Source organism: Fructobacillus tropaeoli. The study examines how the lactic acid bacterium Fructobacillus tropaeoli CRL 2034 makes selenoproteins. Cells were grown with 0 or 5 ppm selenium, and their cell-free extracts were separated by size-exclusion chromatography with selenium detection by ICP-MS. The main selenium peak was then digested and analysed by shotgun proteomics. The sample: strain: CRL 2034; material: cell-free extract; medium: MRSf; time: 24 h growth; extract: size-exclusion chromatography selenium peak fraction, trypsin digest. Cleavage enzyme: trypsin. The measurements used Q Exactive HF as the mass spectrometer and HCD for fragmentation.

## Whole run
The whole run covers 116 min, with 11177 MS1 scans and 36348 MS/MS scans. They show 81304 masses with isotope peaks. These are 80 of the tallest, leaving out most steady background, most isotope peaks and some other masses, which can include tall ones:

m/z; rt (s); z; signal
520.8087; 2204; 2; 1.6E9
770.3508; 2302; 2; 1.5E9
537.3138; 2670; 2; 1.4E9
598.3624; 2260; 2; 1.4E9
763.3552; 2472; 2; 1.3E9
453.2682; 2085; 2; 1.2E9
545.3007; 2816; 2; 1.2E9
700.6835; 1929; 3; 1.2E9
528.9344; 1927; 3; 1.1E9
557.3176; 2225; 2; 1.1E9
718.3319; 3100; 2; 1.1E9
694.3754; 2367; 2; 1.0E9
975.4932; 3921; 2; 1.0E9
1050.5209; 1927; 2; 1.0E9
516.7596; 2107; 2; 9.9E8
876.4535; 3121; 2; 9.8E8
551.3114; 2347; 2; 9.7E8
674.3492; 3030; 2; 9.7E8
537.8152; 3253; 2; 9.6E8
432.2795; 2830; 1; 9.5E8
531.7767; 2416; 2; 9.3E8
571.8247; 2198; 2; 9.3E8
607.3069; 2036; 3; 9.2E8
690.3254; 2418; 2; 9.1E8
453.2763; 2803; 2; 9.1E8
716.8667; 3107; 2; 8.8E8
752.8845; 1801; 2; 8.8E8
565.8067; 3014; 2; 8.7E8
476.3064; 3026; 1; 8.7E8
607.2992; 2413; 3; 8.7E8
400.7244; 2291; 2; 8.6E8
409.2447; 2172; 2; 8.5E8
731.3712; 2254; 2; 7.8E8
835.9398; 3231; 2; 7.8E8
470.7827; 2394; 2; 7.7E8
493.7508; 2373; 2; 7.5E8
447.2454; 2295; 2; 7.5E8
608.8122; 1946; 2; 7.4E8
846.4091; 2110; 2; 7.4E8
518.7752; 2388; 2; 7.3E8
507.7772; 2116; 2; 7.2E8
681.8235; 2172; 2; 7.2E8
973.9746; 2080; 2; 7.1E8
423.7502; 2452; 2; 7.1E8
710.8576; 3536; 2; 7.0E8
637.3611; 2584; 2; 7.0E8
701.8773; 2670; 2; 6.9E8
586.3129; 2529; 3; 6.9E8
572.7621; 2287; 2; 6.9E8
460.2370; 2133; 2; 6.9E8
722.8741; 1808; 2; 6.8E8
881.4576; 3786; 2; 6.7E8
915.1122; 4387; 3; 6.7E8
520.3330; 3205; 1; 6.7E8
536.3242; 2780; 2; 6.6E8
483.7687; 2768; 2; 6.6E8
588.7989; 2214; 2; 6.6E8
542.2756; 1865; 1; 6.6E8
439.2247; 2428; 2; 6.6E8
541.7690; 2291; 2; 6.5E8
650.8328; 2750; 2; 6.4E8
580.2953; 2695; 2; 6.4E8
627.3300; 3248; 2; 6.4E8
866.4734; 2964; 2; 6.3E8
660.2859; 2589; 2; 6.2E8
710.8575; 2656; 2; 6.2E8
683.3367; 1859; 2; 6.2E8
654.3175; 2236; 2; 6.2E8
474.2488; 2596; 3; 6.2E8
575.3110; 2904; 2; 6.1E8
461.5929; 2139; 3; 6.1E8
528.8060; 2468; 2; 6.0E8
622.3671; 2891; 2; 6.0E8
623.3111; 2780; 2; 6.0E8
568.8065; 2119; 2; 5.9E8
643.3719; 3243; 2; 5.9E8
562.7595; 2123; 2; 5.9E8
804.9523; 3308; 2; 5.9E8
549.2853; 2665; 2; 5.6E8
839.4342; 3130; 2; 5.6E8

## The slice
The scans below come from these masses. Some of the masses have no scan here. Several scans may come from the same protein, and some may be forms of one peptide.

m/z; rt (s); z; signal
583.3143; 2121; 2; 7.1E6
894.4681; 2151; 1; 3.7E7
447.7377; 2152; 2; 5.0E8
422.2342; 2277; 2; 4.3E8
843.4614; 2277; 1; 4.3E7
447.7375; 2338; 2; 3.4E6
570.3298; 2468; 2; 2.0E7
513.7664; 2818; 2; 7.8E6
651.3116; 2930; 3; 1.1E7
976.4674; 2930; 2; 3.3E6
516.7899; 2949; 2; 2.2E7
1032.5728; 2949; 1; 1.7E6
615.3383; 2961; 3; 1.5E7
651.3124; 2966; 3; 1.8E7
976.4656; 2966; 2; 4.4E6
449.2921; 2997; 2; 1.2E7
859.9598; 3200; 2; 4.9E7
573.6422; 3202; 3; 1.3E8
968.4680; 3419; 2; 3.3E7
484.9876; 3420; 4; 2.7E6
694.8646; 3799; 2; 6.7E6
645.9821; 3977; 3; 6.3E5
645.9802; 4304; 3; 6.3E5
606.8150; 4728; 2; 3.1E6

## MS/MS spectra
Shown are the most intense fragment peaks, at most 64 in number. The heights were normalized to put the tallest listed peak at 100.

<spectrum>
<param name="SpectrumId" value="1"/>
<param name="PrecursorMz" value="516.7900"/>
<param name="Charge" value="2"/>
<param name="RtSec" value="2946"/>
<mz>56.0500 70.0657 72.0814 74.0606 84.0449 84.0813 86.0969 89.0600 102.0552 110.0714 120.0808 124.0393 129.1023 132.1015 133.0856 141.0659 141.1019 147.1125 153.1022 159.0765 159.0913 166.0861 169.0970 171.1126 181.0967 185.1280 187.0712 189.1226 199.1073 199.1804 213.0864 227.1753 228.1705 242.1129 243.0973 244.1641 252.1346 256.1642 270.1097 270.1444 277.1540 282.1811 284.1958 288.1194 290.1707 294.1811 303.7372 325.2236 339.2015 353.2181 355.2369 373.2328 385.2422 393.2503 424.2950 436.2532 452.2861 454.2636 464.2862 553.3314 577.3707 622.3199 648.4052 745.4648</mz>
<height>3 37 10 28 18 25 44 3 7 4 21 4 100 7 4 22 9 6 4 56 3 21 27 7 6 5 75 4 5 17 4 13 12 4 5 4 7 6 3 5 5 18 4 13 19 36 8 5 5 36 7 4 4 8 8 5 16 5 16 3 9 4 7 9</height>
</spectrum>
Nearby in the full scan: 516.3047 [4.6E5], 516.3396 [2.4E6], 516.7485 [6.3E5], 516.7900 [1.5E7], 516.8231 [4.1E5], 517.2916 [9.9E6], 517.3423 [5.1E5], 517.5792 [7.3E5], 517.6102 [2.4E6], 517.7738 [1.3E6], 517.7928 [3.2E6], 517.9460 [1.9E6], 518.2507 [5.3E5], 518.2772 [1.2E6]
Call: GETPAIAVKF
Posterior probability: 99%
Lower-ranked matches: none in contention
Ion assignments: imm. P 70.0657, imm. V 72.0814, imm. T 74.0606, imm. E-H2O 84.0449, imm. K-NH3 84.0813, imm. L/I 86.0969, imm. E 102.0552, imm. F 120.0808, internal PA-CO 141.1019, a2 159.0765, y1 166.0861, internal PA 169.0970, internal AV 171.1126, internal TP-H2O 181.0967, internal AI 185.1280, b2 187.0712, internal TP 199.1073, internal VK 228.1705, internal TPA-H2O 252.1346, internal AIA 256.1642, b3-H2O 270.1097, internal TPA 270.1444, y2-NH3 277.1540, internal PAI 282.1811, internal IAV 284.1958, b3 288.1194, y2 294.1811, internal PAIA 353.2181, y7²⁺ 373.2328, y3 393.2503, internal PAIAV 452.2861, y4 464.2862, y5 577.3707, b7-H2O 622.3199, y6 648.4052, y7 745.4648

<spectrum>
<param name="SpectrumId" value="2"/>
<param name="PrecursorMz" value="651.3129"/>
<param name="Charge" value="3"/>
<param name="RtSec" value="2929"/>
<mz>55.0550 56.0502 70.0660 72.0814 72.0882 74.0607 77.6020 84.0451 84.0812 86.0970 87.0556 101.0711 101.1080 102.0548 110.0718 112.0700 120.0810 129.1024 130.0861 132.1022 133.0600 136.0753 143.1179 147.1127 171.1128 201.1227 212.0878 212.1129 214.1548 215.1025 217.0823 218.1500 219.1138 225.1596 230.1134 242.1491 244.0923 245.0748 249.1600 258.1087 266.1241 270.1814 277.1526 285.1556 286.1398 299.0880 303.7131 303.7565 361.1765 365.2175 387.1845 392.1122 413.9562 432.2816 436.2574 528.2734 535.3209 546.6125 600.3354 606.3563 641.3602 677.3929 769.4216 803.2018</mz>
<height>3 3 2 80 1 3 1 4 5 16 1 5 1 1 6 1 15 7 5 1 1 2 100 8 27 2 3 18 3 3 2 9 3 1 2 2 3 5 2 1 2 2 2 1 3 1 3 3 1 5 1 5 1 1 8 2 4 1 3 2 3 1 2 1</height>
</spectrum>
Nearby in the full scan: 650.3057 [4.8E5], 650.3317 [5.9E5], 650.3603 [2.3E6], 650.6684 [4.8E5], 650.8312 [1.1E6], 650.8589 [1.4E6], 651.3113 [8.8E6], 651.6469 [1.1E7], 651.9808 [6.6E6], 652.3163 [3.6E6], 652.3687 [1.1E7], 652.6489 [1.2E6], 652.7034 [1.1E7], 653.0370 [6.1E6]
Call: AVDEM[+15.9949]VHQSFDAAVAFAK
Posterior probability: 99%
Lower-ranked matches: none in contention
Ion assignments: imm. V 72.0814, y1²⁺ 74.0607, imm. E-H2O 84.0451, imm. K-NH3 84.0812, imm. Q 101.0711, imm. K 101.1080, imm. E 102.0548, imm. H 110.0718, imm. F 120.0810, y1-H2O 129.1024, y1-NH3 130.0861, a2 143.1179, y1 147.1127, b2 171.1128, y2-NH3 201.1227, internal VD 215.1025, internal DE-CO 217.0823, y2 218.1500, internal AF 219.1138, internal AAV 242.1491, internal DE 245.0748, internal DAA 258.1087, internal HQ 266.1241, b3 286.1398, y3 365.2175, internal DEM[+15.9949] 392.1122, y4 436.2574, y5 535.3209, y6 606.3563, y7 677.3929

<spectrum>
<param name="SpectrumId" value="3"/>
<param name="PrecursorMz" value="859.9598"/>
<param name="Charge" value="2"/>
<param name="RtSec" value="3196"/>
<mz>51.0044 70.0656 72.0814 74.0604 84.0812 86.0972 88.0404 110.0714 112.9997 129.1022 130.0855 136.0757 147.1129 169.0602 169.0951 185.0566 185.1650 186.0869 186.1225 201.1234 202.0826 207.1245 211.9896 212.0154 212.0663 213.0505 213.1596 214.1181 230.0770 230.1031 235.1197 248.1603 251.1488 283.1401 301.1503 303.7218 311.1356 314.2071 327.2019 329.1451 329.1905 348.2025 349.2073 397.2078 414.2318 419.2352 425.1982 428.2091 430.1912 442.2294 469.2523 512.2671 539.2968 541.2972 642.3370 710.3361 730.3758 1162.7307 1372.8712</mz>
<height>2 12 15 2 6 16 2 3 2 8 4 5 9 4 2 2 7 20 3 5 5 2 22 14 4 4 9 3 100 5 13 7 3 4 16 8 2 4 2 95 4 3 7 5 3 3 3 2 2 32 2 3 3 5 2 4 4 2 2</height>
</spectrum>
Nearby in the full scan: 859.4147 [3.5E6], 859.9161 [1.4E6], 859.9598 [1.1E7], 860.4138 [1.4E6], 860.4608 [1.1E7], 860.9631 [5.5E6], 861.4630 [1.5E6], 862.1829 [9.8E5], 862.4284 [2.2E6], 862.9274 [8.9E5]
Call: DNVLVTPHIAFYTTK
Posterior probability: 99%
Lower-ranked matches: none in contention
Ion assignments: imm. P 70.0656, imm. V 72.0814, imm. T 74.0604, imm. K-NH3 84.0812, imm. L/I 86.0972, a1 88.0404, imm. H 110.0714, y1-H2O 129.1022, y1-NH3 130.0855, imm. Y 136.0757, y1 147.1129, internal VL-CO 185.1650, internal NV-CO 186.1225, internal VT 201.1234, a2 202.0826, internal PH-CO 207.1245, b2-H2O 212.0663, b2-NH3 213.0505, internal VL 213.1596, internal NV 214.1181, b2 230.0770, internal PH 235.1197, y2 248.1603, internal HI 251.1488, a3 301.1503, b3-H2O 311.1356, internal LVT 314.2071, internal NVL 327.2019, b3 329.1451, internal PHI 348.2025, y3 349.2073, a4 414.2318, b4-NH3 425.1982, b4 442.2294, internal HIAF 469.2523, y4 512.2671, b5 541.2972, y6 730.3758

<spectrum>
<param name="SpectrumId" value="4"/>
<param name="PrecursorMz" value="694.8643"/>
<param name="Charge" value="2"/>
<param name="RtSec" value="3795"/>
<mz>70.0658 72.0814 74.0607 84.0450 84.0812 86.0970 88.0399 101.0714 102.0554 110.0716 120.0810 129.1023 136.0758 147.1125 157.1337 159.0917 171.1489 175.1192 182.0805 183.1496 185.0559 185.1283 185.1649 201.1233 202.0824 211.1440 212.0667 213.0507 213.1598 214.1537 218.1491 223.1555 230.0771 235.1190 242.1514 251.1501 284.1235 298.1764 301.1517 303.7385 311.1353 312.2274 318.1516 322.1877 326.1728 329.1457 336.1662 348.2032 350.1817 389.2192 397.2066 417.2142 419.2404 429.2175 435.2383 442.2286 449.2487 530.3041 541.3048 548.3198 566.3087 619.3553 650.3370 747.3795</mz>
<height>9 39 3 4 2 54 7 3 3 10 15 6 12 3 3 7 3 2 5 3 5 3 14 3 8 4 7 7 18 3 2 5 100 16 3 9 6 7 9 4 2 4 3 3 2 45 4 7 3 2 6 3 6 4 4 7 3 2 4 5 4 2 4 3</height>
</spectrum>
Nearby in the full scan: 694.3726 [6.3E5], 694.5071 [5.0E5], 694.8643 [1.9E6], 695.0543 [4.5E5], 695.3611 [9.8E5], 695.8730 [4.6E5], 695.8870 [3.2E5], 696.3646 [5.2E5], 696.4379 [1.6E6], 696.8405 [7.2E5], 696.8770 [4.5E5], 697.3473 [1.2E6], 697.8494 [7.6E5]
Against scan 3, this peptide measures about 330.19 Da lighter. Recurring here: scan 3's b2, b3, b4 and b5. Moved by the same mass: scan 3's y4 to 182.0805 (y1 here).
Call: DNVLVTPHIAFY
Posterior probability: 95%
Lower-ranked matches: none in contention
Ion assignments: imm. P 70.0658, imm. V 72.0814, imm. T 74.0607, imm. L/I 86.0970, a1 88.0399, imm. H 110.0716, imm. F 120.0810, imm. Y 136.0758, internal IA-CO 157.1337, y1 182.0805, internal IA 185.1283, internal VL-CO 185.1649, internal VT 201.1233, a2 202.0824, b2-H2O 212.0667, b2-NH3 213.0507, internal VL 213.1598, internal HI-CO 223.1555, b2 230.0771, internal PH 235.1190, internal HI 251.1501, internal VTP 298.1764, a3 301.1517, b3-H2O 311.1353, internal VLV 312.2274, internal HIA 322.1877, b3 329.1457, internal TPH 336.1662, internal PHI 348.2032, internal PHIA 419.2404, internal VTPH 435.2383, b4 442.2286, internal TPHI 449.2487, b5 541.3048, internal PHIAF 566.3087, y5 650.3370, y6 747.3795

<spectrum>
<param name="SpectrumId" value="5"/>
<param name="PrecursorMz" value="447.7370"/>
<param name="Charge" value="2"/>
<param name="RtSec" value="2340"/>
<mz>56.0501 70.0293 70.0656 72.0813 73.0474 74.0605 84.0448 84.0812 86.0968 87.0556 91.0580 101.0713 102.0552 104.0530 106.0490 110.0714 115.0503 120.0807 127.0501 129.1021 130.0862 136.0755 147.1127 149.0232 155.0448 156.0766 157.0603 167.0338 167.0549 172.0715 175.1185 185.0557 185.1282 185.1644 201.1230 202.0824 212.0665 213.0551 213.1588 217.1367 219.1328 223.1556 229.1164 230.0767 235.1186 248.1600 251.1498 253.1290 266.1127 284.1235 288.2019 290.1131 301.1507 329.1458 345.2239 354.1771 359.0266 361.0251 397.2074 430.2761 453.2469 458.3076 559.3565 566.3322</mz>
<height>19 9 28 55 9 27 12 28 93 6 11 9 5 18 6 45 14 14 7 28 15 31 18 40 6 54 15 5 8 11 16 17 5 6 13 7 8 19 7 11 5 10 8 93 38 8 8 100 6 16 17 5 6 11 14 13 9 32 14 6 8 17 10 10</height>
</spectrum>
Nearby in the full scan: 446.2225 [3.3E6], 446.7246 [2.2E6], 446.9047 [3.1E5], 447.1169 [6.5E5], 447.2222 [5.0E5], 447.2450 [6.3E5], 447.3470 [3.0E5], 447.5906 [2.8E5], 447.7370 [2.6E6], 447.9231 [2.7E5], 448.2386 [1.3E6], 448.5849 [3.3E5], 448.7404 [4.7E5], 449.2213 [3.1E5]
Relative to scan 4, the neutral mass is about 494.25 Da lighter. Recurring here: that scan's b2 and b3. Shifted by that mass: that scan's y5 to 156.0766 (y1 here), y6 to 253.1290 (y2 here).
Call: DNVLVTPH
Posterior probability: 99%
Lower-ranked matches: none in contention
Ion assignments: imm. P 70.0656, imm. V 72.0813, imm. T 74.0605, imm. L/I 86.0968, imm. N 87.0556, imm. H 110.0714, y1 156.0766, internal VL-CO 185.1644, internal VT 201.1230, a2 202.0824, b2-H2O 212.0665, internal VL 213.1588, b2 230.0767, y2-H2O 235.1186, y2 253.1290, a3 301.1507, b3 329.1458, y3 354.1771, y4 453.2469, y5 566.3322

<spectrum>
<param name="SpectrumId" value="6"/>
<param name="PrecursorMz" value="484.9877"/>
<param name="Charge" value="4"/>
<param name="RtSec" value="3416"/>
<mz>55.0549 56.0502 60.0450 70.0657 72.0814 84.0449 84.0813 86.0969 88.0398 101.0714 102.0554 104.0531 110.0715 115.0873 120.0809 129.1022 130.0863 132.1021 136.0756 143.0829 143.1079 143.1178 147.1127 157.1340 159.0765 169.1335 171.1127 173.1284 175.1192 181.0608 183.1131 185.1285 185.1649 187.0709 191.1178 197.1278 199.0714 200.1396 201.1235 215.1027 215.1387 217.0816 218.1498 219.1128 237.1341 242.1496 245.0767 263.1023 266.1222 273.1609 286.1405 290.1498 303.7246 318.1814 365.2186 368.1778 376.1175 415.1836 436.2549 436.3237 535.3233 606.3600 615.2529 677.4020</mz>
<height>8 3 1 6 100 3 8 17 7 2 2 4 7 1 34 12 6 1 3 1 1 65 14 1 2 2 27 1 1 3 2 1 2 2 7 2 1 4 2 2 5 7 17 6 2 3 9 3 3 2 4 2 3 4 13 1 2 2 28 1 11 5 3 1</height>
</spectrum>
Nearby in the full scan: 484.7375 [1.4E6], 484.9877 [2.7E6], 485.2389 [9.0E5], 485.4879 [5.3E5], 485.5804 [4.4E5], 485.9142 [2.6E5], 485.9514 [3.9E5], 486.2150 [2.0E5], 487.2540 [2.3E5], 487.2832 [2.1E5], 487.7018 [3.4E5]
Call: AVDEMVHQSFDAAVAFAK via the M+1 peak
Posterior probability: 99%
Lower-ranked matches: none in contention
Ion assignments: imm. S 60.0450, imm. V 72.0814, imm. E-H2O 84.0449, imm. K-NH3 84.0813, imm. D 88.0398, imm. Q 101.0714, imm. E 102.0554, imm. M 104.0531, imm. H 110.0715, internal AA-CO 115.0873, imm. F 120.0809, y1-H2O 129.1022, y1-NH3 130.0863, internal AA 143.0829, a2 143.1178, y1 147.1127, internal DA-CO 159.0765, b2 171.1127, y3²⁺ 183.1131, internal DA 187.0709, internal AF-CO 191.1178, y2-H2O 200.1396, y2-NH3 201.1235, internal VD 215.1027, internal DE-CO 217.0816, y2 218.1498, internal AF 219.1128, internal VH 237.1341, internal AAV 242.1496, internal DE 245.0767, internal FD 263.1023, internal HQ 266.1222, b3 286.1405, internal AFA 290.1498, internal VAF 318.1814, y3 365.2186, internal MVH 368.1778, internal DEM 376.1175, b4 415.1836, y4 436.2549, y5 535.3233, y6 606.3600, y7 677.4020

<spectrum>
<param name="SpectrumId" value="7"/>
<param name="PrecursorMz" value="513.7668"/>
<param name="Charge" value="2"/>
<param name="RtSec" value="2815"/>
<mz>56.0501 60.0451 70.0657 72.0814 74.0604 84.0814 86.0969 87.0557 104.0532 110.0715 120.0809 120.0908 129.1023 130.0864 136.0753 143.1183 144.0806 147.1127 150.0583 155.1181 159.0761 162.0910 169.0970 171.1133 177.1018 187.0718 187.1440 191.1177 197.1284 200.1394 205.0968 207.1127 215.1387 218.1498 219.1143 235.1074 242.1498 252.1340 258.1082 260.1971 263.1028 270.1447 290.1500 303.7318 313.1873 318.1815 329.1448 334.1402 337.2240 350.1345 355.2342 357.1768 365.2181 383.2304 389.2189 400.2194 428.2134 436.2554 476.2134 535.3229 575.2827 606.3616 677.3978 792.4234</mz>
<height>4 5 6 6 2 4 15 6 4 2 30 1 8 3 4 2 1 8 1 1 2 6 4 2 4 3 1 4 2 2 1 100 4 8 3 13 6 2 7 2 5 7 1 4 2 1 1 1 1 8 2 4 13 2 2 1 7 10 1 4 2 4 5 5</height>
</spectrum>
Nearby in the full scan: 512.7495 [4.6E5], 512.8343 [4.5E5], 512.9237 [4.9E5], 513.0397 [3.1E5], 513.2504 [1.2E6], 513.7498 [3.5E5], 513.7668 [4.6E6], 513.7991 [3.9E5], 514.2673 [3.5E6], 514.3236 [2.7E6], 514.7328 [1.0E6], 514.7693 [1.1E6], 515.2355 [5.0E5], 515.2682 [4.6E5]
Compared with scan 2, the neutral mass is about 925.40 Da lighter. Shared peaks include that scan's y1, y2, y3, y4, y5, y6 and y7.
Call: SFDAAVAFAK
Posterior probability: 99%
Lower-ranked matches: none in contention
Ion assignments: a1 60.0451, imm. V 72.0814, imm. K-NH3 84.0814, imm. F 120.0809, y1-H2O 129.1023, y1-NH3 130.0864, internal AV-CO 143.1183, y1 147.1127, internal DA-CO 159.0761, internal AV 171.1133, internal DA 187.0718, internal AF-CO 191.1177, y2-H2O 200.1394, a2 207.1127, y2 218.1498, internal AF 219.1143, b2 235.1074, internal AAV 242.1498, internal DAA 258.1082, internal FD 263.1028, internal AFA 290.1500, internal AAVA 313.1873, internal VAF 318.1815, internal FDA 334.1402, b3 350.1345, internal DAAV 357.1768, y3 365.2181, internal AVAF 389.2189, y4 436.2554, y5 535.3229, y6 606.3616, y7 677.3978, y8 792.4234

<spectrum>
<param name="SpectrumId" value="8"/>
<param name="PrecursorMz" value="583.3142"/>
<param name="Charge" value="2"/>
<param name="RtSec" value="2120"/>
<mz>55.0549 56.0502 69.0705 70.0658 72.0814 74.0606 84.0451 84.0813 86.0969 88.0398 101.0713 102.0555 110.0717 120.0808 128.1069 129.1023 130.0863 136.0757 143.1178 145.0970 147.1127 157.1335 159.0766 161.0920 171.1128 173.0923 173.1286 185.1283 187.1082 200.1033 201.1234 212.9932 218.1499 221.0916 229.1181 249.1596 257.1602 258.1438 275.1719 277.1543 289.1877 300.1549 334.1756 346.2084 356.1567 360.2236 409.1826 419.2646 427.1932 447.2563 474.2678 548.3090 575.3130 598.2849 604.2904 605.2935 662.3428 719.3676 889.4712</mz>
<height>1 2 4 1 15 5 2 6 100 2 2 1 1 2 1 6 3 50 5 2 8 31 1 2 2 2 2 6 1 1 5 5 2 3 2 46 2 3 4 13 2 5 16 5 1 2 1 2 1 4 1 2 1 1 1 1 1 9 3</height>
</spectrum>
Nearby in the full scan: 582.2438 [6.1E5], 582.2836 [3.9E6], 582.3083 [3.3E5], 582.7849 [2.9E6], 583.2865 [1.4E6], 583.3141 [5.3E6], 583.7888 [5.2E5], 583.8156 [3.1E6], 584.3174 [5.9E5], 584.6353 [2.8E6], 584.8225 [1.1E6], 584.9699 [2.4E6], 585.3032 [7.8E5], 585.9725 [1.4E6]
Call: IYGIGNTTAQK
Posterior probability: 99%
Lower-ranked matches: none in contention
Ion assignments: imm. T 74.0606, imm. Q-NH3 84.0451, imm. K-NH3 84.0813, imm. L/I 86.0969, imm. Q 101.0713, y1-H2O 129.1023, y1-NH3 130.0863, imm. Y 136.0757, internal GI-CO 143.1178, internal TA-CO 145.0970, y1 147.1127, internal GI 171.1128, internal TA 173.0923, internal AQ 200.1033, internal YG 221.0916, a2 249.1596, y2-H2O 257.1602, y2-NH3 258.1438, y2 275.1719, b2 277.1543, b3 334.1756, y3 346.2084, a4 419.2646, b4 447.2563, y5 548.3090, y6 662.3428, b7 719.3676, y9 889.4712

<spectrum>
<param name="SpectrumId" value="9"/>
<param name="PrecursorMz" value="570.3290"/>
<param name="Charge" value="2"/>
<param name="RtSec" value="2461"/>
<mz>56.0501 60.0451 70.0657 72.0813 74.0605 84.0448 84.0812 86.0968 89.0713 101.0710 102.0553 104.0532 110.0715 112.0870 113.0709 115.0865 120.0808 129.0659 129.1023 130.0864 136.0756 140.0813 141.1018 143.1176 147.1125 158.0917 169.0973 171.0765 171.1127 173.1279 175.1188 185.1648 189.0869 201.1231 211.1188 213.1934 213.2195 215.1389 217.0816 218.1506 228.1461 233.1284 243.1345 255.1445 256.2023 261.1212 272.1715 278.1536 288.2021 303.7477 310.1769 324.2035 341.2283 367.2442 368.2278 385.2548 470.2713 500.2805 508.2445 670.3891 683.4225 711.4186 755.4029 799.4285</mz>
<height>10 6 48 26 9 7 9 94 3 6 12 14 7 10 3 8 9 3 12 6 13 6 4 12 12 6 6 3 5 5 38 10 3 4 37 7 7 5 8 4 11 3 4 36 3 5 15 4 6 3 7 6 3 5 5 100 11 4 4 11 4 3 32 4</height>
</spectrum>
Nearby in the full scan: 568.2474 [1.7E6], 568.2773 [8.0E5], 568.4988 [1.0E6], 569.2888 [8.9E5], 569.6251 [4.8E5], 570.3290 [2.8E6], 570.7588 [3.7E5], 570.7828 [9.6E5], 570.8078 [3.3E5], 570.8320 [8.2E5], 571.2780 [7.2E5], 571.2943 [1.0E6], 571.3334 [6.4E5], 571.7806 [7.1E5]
Call: ARIEGIDLPR
Posterior probability: 99%
Lower-ranked matches: none in contention
Ion assignments: imm. P 70.0657, imm. E-H2O 84.0448, imm. L/I 86.0968, imm. E 102.0553, imm. R-NH3 112.0870, internal GI-CO 143.1176, y1-NH3 158.0917, internal GI 171.1127, y1 175.1188, b2-NH3 211.1188, internal IE-CO 215.1389, b2 228.1461, internal IE 243.1345, y2-NH3 255.1445, y2 272.1715, b3-NH3 324.2035, b3 341.2283, y3-H2O 367.2442, y3-NH3 368.2278, y3 385.2548, b4 470.2713, y4 500.2805, y6 670.3891, b7 755.4029, y7 799.4285

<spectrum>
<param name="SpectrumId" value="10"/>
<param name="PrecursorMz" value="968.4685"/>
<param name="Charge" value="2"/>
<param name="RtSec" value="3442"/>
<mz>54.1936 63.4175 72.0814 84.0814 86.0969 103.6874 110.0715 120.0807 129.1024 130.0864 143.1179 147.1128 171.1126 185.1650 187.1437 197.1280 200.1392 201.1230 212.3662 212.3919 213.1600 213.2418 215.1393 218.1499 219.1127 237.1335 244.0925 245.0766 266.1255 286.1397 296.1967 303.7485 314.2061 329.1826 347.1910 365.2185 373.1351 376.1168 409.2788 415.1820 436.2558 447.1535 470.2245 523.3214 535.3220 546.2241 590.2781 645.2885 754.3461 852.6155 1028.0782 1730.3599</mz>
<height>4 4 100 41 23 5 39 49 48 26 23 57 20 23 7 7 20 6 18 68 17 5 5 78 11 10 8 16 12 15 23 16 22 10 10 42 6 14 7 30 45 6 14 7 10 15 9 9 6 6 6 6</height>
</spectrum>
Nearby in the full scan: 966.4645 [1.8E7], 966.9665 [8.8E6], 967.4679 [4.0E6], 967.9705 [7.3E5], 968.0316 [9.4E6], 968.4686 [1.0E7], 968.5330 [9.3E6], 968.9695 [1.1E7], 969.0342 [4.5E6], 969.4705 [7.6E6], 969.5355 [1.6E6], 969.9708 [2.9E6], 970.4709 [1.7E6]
Compared with scan 2, the neutral mass is about 15.99 Da lighter. Recurring here: scan 2's b2, b3, y1, y2, y3, y4 and y5.
Call: AVDEMVHQSFDAAVAFAK
Posterior probability: 99%
Lower-ranked matches: none in contention
Ion assignments: imm. V 72.0814, imm. K-NH3 84.0814, imm. H 110.0715, imm. F 120.0807, y1-H2O 129.1024, y1-NH3 130.0864, a2 143.1179, y1 147.1128, b2 171.1126, y2-H2O 200.1392, y2-NH3 201.1230, y2 218.1499, internal AF 219.1127, internal VH 237.1335, internal DE 245.0766, internal HQ 266.1255, b3 286.1397, y3 365.2185, internal DEM 376.1168, b4 415.1820, y4 436.2558, y5 535.3220, b5 546.2241, b6 645.2885

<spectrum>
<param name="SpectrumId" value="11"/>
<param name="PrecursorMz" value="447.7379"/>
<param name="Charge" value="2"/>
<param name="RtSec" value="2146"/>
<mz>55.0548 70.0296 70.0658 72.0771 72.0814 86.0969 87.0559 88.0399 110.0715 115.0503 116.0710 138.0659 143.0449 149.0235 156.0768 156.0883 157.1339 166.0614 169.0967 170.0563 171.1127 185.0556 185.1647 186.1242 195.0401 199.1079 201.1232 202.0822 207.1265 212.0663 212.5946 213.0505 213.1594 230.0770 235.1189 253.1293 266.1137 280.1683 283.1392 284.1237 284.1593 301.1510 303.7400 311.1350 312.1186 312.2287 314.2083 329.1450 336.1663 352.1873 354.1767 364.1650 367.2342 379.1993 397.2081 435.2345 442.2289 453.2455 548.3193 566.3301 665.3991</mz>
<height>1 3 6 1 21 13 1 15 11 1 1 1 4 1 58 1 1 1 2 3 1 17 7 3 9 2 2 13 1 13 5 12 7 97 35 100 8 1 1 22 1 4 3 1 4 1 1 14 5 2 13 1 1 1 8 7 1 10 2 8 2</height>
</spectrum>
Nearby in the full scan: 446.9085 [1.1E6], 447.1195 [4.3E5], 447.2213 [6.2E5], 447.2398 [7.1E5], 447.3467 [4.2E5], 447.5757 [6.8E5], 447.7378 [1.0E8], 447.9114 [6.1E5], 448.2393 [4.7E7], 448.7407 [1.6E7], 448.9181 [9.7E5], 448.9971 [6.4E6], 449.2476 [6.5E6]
Same precursor as scan 5, but 3 min earlier. Shared peaks include that scan's b2, b3, y1, y2, y3, y4 and y5.
Call: DNVLVTPH
Posterior probability: 99%
Lower-ranked matches: none in contention
Ion assignments: imm. P 70.0658, imm. V 72.0814, imm. L/I 86.0969, imm. N 87.0559, a1 88.0399, imm. H 110.0715, y1-H2O 138.0659, y1 156.0768, internal TP-CO 171.1127, internal VL-CO 185.1647, internal TP 199.1079, internal VT 201.1232, a2 202.0822, b2-H2O 212.0663, b2-NH3 213.0505, internal VL 213.1594, b2 230.0770, y2-H2O 235.1189, y2 253.1293, a3 301.1510, b3-H2O 311.1350, b3-NH3 312.1186, internal VLV 312.2287, internal LVT 314.2083, b3 329.1450, y3-H2O 336.1663, y3 354.1767, y4-H2O 435.2345, b4 442.2289, y4 453.2455, y5-H2O 548.3193, y5 566.3301, y6 665.3991

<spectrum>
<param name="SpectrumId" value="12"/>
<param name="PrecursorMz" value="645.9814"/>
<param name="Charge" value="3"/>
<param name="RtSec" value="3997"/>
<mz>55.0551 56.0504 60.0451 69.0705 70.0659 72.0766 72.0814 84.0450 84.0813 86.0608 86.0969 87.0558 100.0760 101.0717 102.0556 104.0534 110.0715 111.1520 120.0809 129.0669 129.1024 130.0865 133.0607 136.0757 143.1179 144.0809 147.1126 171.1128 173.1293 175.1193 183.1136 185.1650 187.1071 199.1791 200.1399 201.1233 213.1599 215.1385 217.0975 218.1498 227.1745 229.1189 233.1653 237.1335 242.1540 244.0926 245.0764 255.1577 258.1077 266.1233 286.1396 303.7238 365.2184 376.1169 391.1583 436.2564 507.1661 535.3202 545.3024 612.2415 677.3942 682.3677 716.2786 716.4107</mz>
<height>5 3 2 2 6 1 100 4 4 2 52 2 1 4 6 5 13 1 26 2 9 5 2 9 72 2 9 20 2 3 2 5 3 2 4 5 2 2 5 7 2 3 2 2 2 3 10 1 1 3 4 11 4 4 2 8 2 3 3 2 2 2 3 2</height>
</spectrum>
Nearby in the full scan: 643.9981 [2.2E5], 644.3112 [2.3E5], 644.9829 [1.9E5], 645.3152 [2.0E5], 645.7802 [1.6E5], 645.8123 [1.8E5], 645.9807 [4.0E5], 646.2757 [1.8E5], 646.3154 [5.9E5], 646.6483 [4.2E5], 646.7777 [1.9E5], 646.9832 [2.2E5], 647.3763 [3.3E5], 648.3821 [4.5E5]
Same neutral mass as scan 10, in a different charge state, but 9 min later. Recurring here: scan 10's b2, b3, y1, y2, y3, y4 and y5.
Call: AVDEMVHQSFDAAVAFAK
Posterior probability: 90%
Lower-ranked matches: none in contention
Ion assignments: imm. S 60.0451, imm. V 72.0814, imm. E-H2O 84.0450, imm. K-NH3 84.0813, imm. Q 101.0717, imm. E 102.0556, imm. M 104.0534, imm. H 110.0715, imm. F 120.0809, y1-H2O 129.1024, y1-NH3 130.0865, a2 143.1179, y1 147.1126, b2 171.1128, y3²⁺ 183.1136, y2-H2O 200.1399, y2-NH3 201.1233, y2 218.1498, internal VH 237.1335, internal DE 245.0764, internal DAA 258.1077, internal HQ 266.1233, b3 286.1396, y3 365.2184, internal DEM 376.1169, y4 436.2564, y5 535.3202, y7 677.3942

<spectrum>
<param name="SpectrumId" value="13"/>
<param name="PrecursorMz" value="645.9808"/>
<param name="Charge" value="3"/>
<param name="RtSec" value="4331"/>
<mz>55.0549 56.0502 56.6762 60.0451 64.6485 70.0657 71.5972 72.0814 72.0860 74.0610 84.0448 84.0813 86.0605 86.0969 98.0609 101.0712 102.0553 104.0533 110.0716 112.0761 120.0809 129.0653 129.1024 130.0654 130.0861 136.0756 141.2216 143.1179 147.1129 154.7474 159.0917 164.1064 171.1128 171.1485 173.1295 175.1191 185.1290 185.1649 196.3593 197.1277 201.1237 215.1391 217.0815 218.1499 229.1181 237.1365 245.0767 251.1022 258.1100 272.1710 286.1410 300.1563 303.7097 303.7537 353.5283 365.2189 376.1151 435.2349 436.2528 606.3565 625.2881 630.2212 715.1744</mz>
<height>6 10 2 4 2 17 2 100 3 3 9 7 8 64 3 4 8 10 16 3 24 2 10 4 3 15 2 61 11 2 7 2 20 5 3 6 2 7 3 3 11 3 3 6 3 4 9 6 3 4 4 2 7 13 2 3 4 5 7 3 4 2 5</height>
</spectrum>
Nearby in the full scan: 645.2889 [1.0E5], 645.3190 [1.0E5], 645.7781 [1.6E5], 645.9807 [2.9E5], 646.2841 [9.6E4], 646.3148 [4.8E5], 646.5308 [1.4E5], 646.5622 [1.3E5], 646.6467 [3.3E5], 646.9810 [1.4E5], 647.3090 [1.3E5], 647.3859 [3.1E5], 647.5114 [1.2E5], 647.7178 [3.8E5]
Same precursor as scan 12, but 6 min later. Shared peaks include that scan's b2, b3, y1, y2, y3 and y4.
Call: AVDEMVHQSFDAAVAFAK
Posterior probability: 90%
Lower-ranked matches: none in contention
Ion assignments: imm. S 60.0451, imm. V 72.0814, y1²⁺ 74.0610, imm. E-H2O 84.0448, imm. K-NH3 84.0813, imm. Q 101.0712, imm. E 102.0553, imm. M 104.0533, imm. H 110.0716, imm. F 120.0809, y1-H2O 129.1024, y1-NH3 130.0861, a2 143.1179, y1 147.1129, b2 171.1128, y2-NH3 201.1237, internal DE-CO 217.0815, y2 218.1499, internal VH 237.1365, internal DE 245.0767, internal DAA 258.1100, b3 286.1410, y3 365.2189, internal DEM 376.1151, y4 436.2528, y6 606.3565

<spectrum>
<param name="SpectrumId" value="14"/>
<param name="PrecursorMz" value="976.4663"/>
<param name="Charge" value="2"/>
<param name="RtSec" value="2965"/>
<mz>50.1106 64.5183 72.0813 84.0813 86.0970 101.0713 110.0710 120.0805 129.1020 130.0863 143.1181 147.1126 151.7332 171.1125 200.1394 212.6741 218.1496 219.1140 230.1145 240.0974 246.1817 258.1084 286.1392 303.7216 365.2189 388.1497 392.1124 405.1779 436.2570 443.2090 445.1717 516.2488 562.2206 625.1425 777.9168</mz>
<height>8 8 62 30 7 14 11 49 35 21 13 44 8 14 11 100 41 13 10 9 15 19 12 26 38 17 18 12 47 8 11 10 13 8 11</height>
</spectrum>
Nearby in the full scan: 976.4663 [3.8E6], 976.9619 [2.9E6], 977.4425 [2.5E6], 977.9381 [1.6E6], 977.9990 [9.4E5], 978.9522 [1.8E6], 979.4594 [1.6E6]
Same neutral mass as scan 2, at another charge. Recurring here: that scan's b2, b3, y1, y2, y3 and y4.
Call: AVDEM[+15.9949]VHQSFDAAVAFAK
Posterior probability: 90%
Lower-ranked matches: none in contention
Ion assignments: imm. V 72.0813, imm. K-NH3 84.0813, imm. Q 101.0713, imm. H 110.0710, imm. F 120.0805, y1-H2O 129.1020, y1-NH3 130.0863, a2 143.1181, y1 147.1126, b2 171.1125, y2-H2O 200.1394, y2 218.1496, internal AF 219.1140, internal DAA 258.1084, b3 286.1392, y3 365.2189, internal DEM[+15.9949] 392.1124, internal FDAA 405.1779, y4 436.2570, b5 562.2206

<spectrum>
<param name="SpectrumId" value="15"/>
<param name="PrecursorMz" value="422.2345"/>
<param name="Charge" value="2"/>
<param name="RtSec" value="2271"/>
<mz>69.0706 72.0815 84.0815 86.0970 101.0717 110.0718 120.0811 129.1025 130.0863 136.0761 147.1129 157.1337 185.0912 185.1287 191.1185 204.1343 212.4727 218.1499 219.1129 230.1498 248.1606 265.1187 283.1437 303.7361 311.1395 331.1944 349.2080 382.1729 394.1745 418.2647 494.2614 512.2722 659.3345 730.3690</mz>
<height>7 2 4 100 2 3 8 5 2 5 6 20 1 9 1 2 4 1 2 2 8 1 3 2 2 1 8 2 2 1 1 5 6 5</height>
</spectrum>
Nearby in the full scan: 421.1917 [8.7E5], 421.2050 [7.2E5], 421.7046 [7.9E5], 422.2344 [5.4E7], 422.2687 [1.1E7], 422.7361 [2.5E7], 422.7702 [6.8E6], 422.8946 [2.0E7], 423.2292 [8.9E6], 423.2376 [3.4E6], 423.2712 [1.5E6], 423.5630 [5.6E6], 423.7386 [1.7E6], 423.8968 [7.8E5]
Relative to scan 3, this peptide measures about 875.45 Da lighter. Recurring here: scan 3's y1, y2, y3 and y4.
Call: IAFYTTK
Posterior probability: 99%
Lower-ranked matches: none in contention
Ion assignments: imm. K-NH3 84.0815, imm. L/I 86.0970, imm. F 120.0811, y1-H2O 129.1025, y1-NH3 130.0863, imm. Y 136.0761, y1 147.1129, a2 157.1337, b2 185.1287, internal AF-CO 191.1185, internal AF 219.1129, y2-H2O 230.1498, y2 248.1606, internal YT 265.1187, internal FY-CO 283.1437, internal FY 311.1395, y3-H2O 331.1944, y3 349.2080, y4-H2O 494.2614, y4 512.2722, y5 659.3345

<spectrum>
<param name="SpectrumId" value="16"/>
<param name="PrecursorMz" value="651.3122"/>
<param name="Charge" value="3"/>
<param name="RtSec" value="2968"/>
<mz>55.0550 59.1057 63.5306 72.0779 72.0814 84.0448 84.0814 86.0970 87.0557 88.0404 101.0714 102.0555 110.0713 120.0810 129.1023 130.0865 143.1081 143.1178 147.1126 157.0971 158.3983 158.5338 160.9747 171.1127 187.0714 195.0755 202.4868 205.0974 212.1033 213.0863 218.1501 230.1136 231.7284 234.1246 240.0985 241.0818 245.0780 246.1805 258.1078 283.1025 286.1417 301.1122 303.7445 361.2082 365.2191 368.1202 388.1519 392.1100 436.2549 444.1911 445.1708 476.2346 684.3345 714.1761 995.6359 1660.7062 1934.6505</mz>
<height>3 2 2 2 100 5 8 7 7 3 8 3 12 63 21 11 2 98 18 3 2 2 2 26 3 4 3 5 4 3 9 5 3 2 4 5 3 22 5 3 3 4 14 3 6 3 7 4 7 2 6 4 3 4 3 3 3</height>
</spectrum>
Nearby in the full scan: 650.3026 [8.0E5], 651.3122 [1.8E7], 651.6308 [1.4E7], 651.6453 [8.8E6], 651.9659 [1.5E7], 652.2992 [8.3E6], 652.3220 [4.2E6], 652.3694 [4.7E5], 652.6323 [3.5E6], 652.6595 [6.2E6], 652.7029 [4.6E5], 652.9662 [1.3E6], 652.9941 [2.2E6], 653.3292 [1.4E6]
The same precursor as scan 2. Shared peaks include that scan's b2, b3, y1, y2, y3 and y4.
Call: AVDEM[+15.9949]VHQSFDAAVAFAK
Posterior probability: 90%
Lower-ranked matches: none in contention
Ion assignments: imm. V 72.0814, imm. E-H2O 84.0448, imm. K-NH3 84.0814, imm. D 88.0404, imm. Q 101.0714, imm. E 102.0555, imm. H 110.0713, imm. F 120.0810, y1-H2O 129.1023, y1-NH3 130.0865, a2 143.1178, y1 147.1126, b2 171.1127, internal DA 187.0714, y2 218.1501, internal DE 245.0780, internal DAA 258.1078, b3 286.1417, y3 365.2191, internal DEM[+15.9949] 392.1100, y4 436.2549

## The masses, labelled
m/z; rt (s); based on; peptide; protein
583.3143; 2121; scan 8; IYGIGNTTAQK; rpsM
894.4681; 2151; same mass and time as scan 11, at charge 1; DNVLVTPH; D-lactate dehydrogenase (A0A3F3HFV6)
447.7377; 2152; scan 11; DNVLVTPH; D-lactate dehydrogenase (A0A3F3HFV6)
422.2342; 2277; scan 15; IAFYTTK; D-lactate dehydrogenase (A0A3F3HFV6)
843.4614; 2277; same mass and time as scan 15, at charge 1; IAFYTTK; D-lactate dehydrogenase (A0A3F3HFV6)
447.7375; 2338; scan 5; DNVLVTPH; D-lactate dehydrogenase (A0A3F3HFV6)
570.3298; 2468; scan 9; ARIEGIDLPR; rpsM
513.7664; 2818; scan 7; SFDAAVAFAK; D-lactate dehydrogenase (A0A3F3HFV6)
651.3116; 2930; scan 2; AVDEM[+15.9949]VHQSFDAAVAFAK; D-lactate dehydrogenase (A0A3F3HFV6)
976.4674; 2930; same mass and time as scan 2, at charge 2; AVDEM[+15.9949]VHQSFDAAVAFAK; D-lactate dehydrogenase (A0A3F3HFV6)
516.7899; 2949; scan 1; GETPAIAVKF; D-lactate dehydrogenase (A0A3F3HFV6)
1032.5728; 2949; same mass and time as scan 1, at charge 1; GETPAIAVKF; D-lactate dehydrogenase (A0A3F3HFV6)
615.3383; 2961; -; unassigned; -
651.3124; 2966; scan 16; AVDEM[+15.9949]VHQSFDAAVAFAK; D-lactate dehydrogenase (A0A3F3HFV6)
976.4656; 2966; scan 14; AVDEM[+15.9949]VHQSFDAAVAFAK; D-lactate dehydrogenase (A0A3F3HFV6)
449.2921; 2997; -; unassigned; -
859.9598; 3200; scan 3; DNVLVTPHIAFYTTK; D-lactate dehydrogenase (A0A3F3HFV6)
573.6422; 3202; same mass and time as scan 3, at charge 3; DNVLVTPHIAFYTTK; D-lactate dehydrogenase (A0A3F3HFV6)
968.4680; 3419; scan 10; AVDEMVHQSFDAAVAFAK; D-lactate dehydrogenase (A0A3F3HFV6)
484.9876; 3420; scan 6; AVDEMVHQSFDAAVAFAK via the M+1 peak; D-lactate dehydrogenase (A0A3F3HFV6)
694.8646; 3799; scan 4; DNVLVTPHIAFY; D-lactate dehydrogenase (A0A3F3HFV6)
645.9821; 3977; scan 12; AVDEMVHQSFDAAVAFAK; D-lactate dehydrogenase (A0A3F3HFV6)
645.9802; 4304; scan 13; AVDEMVHQSFDAAVAFAK; D-lactate dehydrogenase (A0A3F3HFV6)
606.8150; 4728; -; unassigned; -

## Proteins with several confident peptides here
- Scans 1, 2, 3, 4, 5, 6, 7, 10, 11, 12, 13, 14, 15 and 16: 7 peptides of D-lactate dehydrogenase (FTRO_0060350, A0A3F3HFV6). These scans cover residues 289-331 of its 331 residues.
- Scans 8 and 9: 2 peptides of Small ribosomal subunit protein uS13 (rpsM, A0A3F3HFI0). These scans cover residues 2-11 and 22-32 of its 123 residues.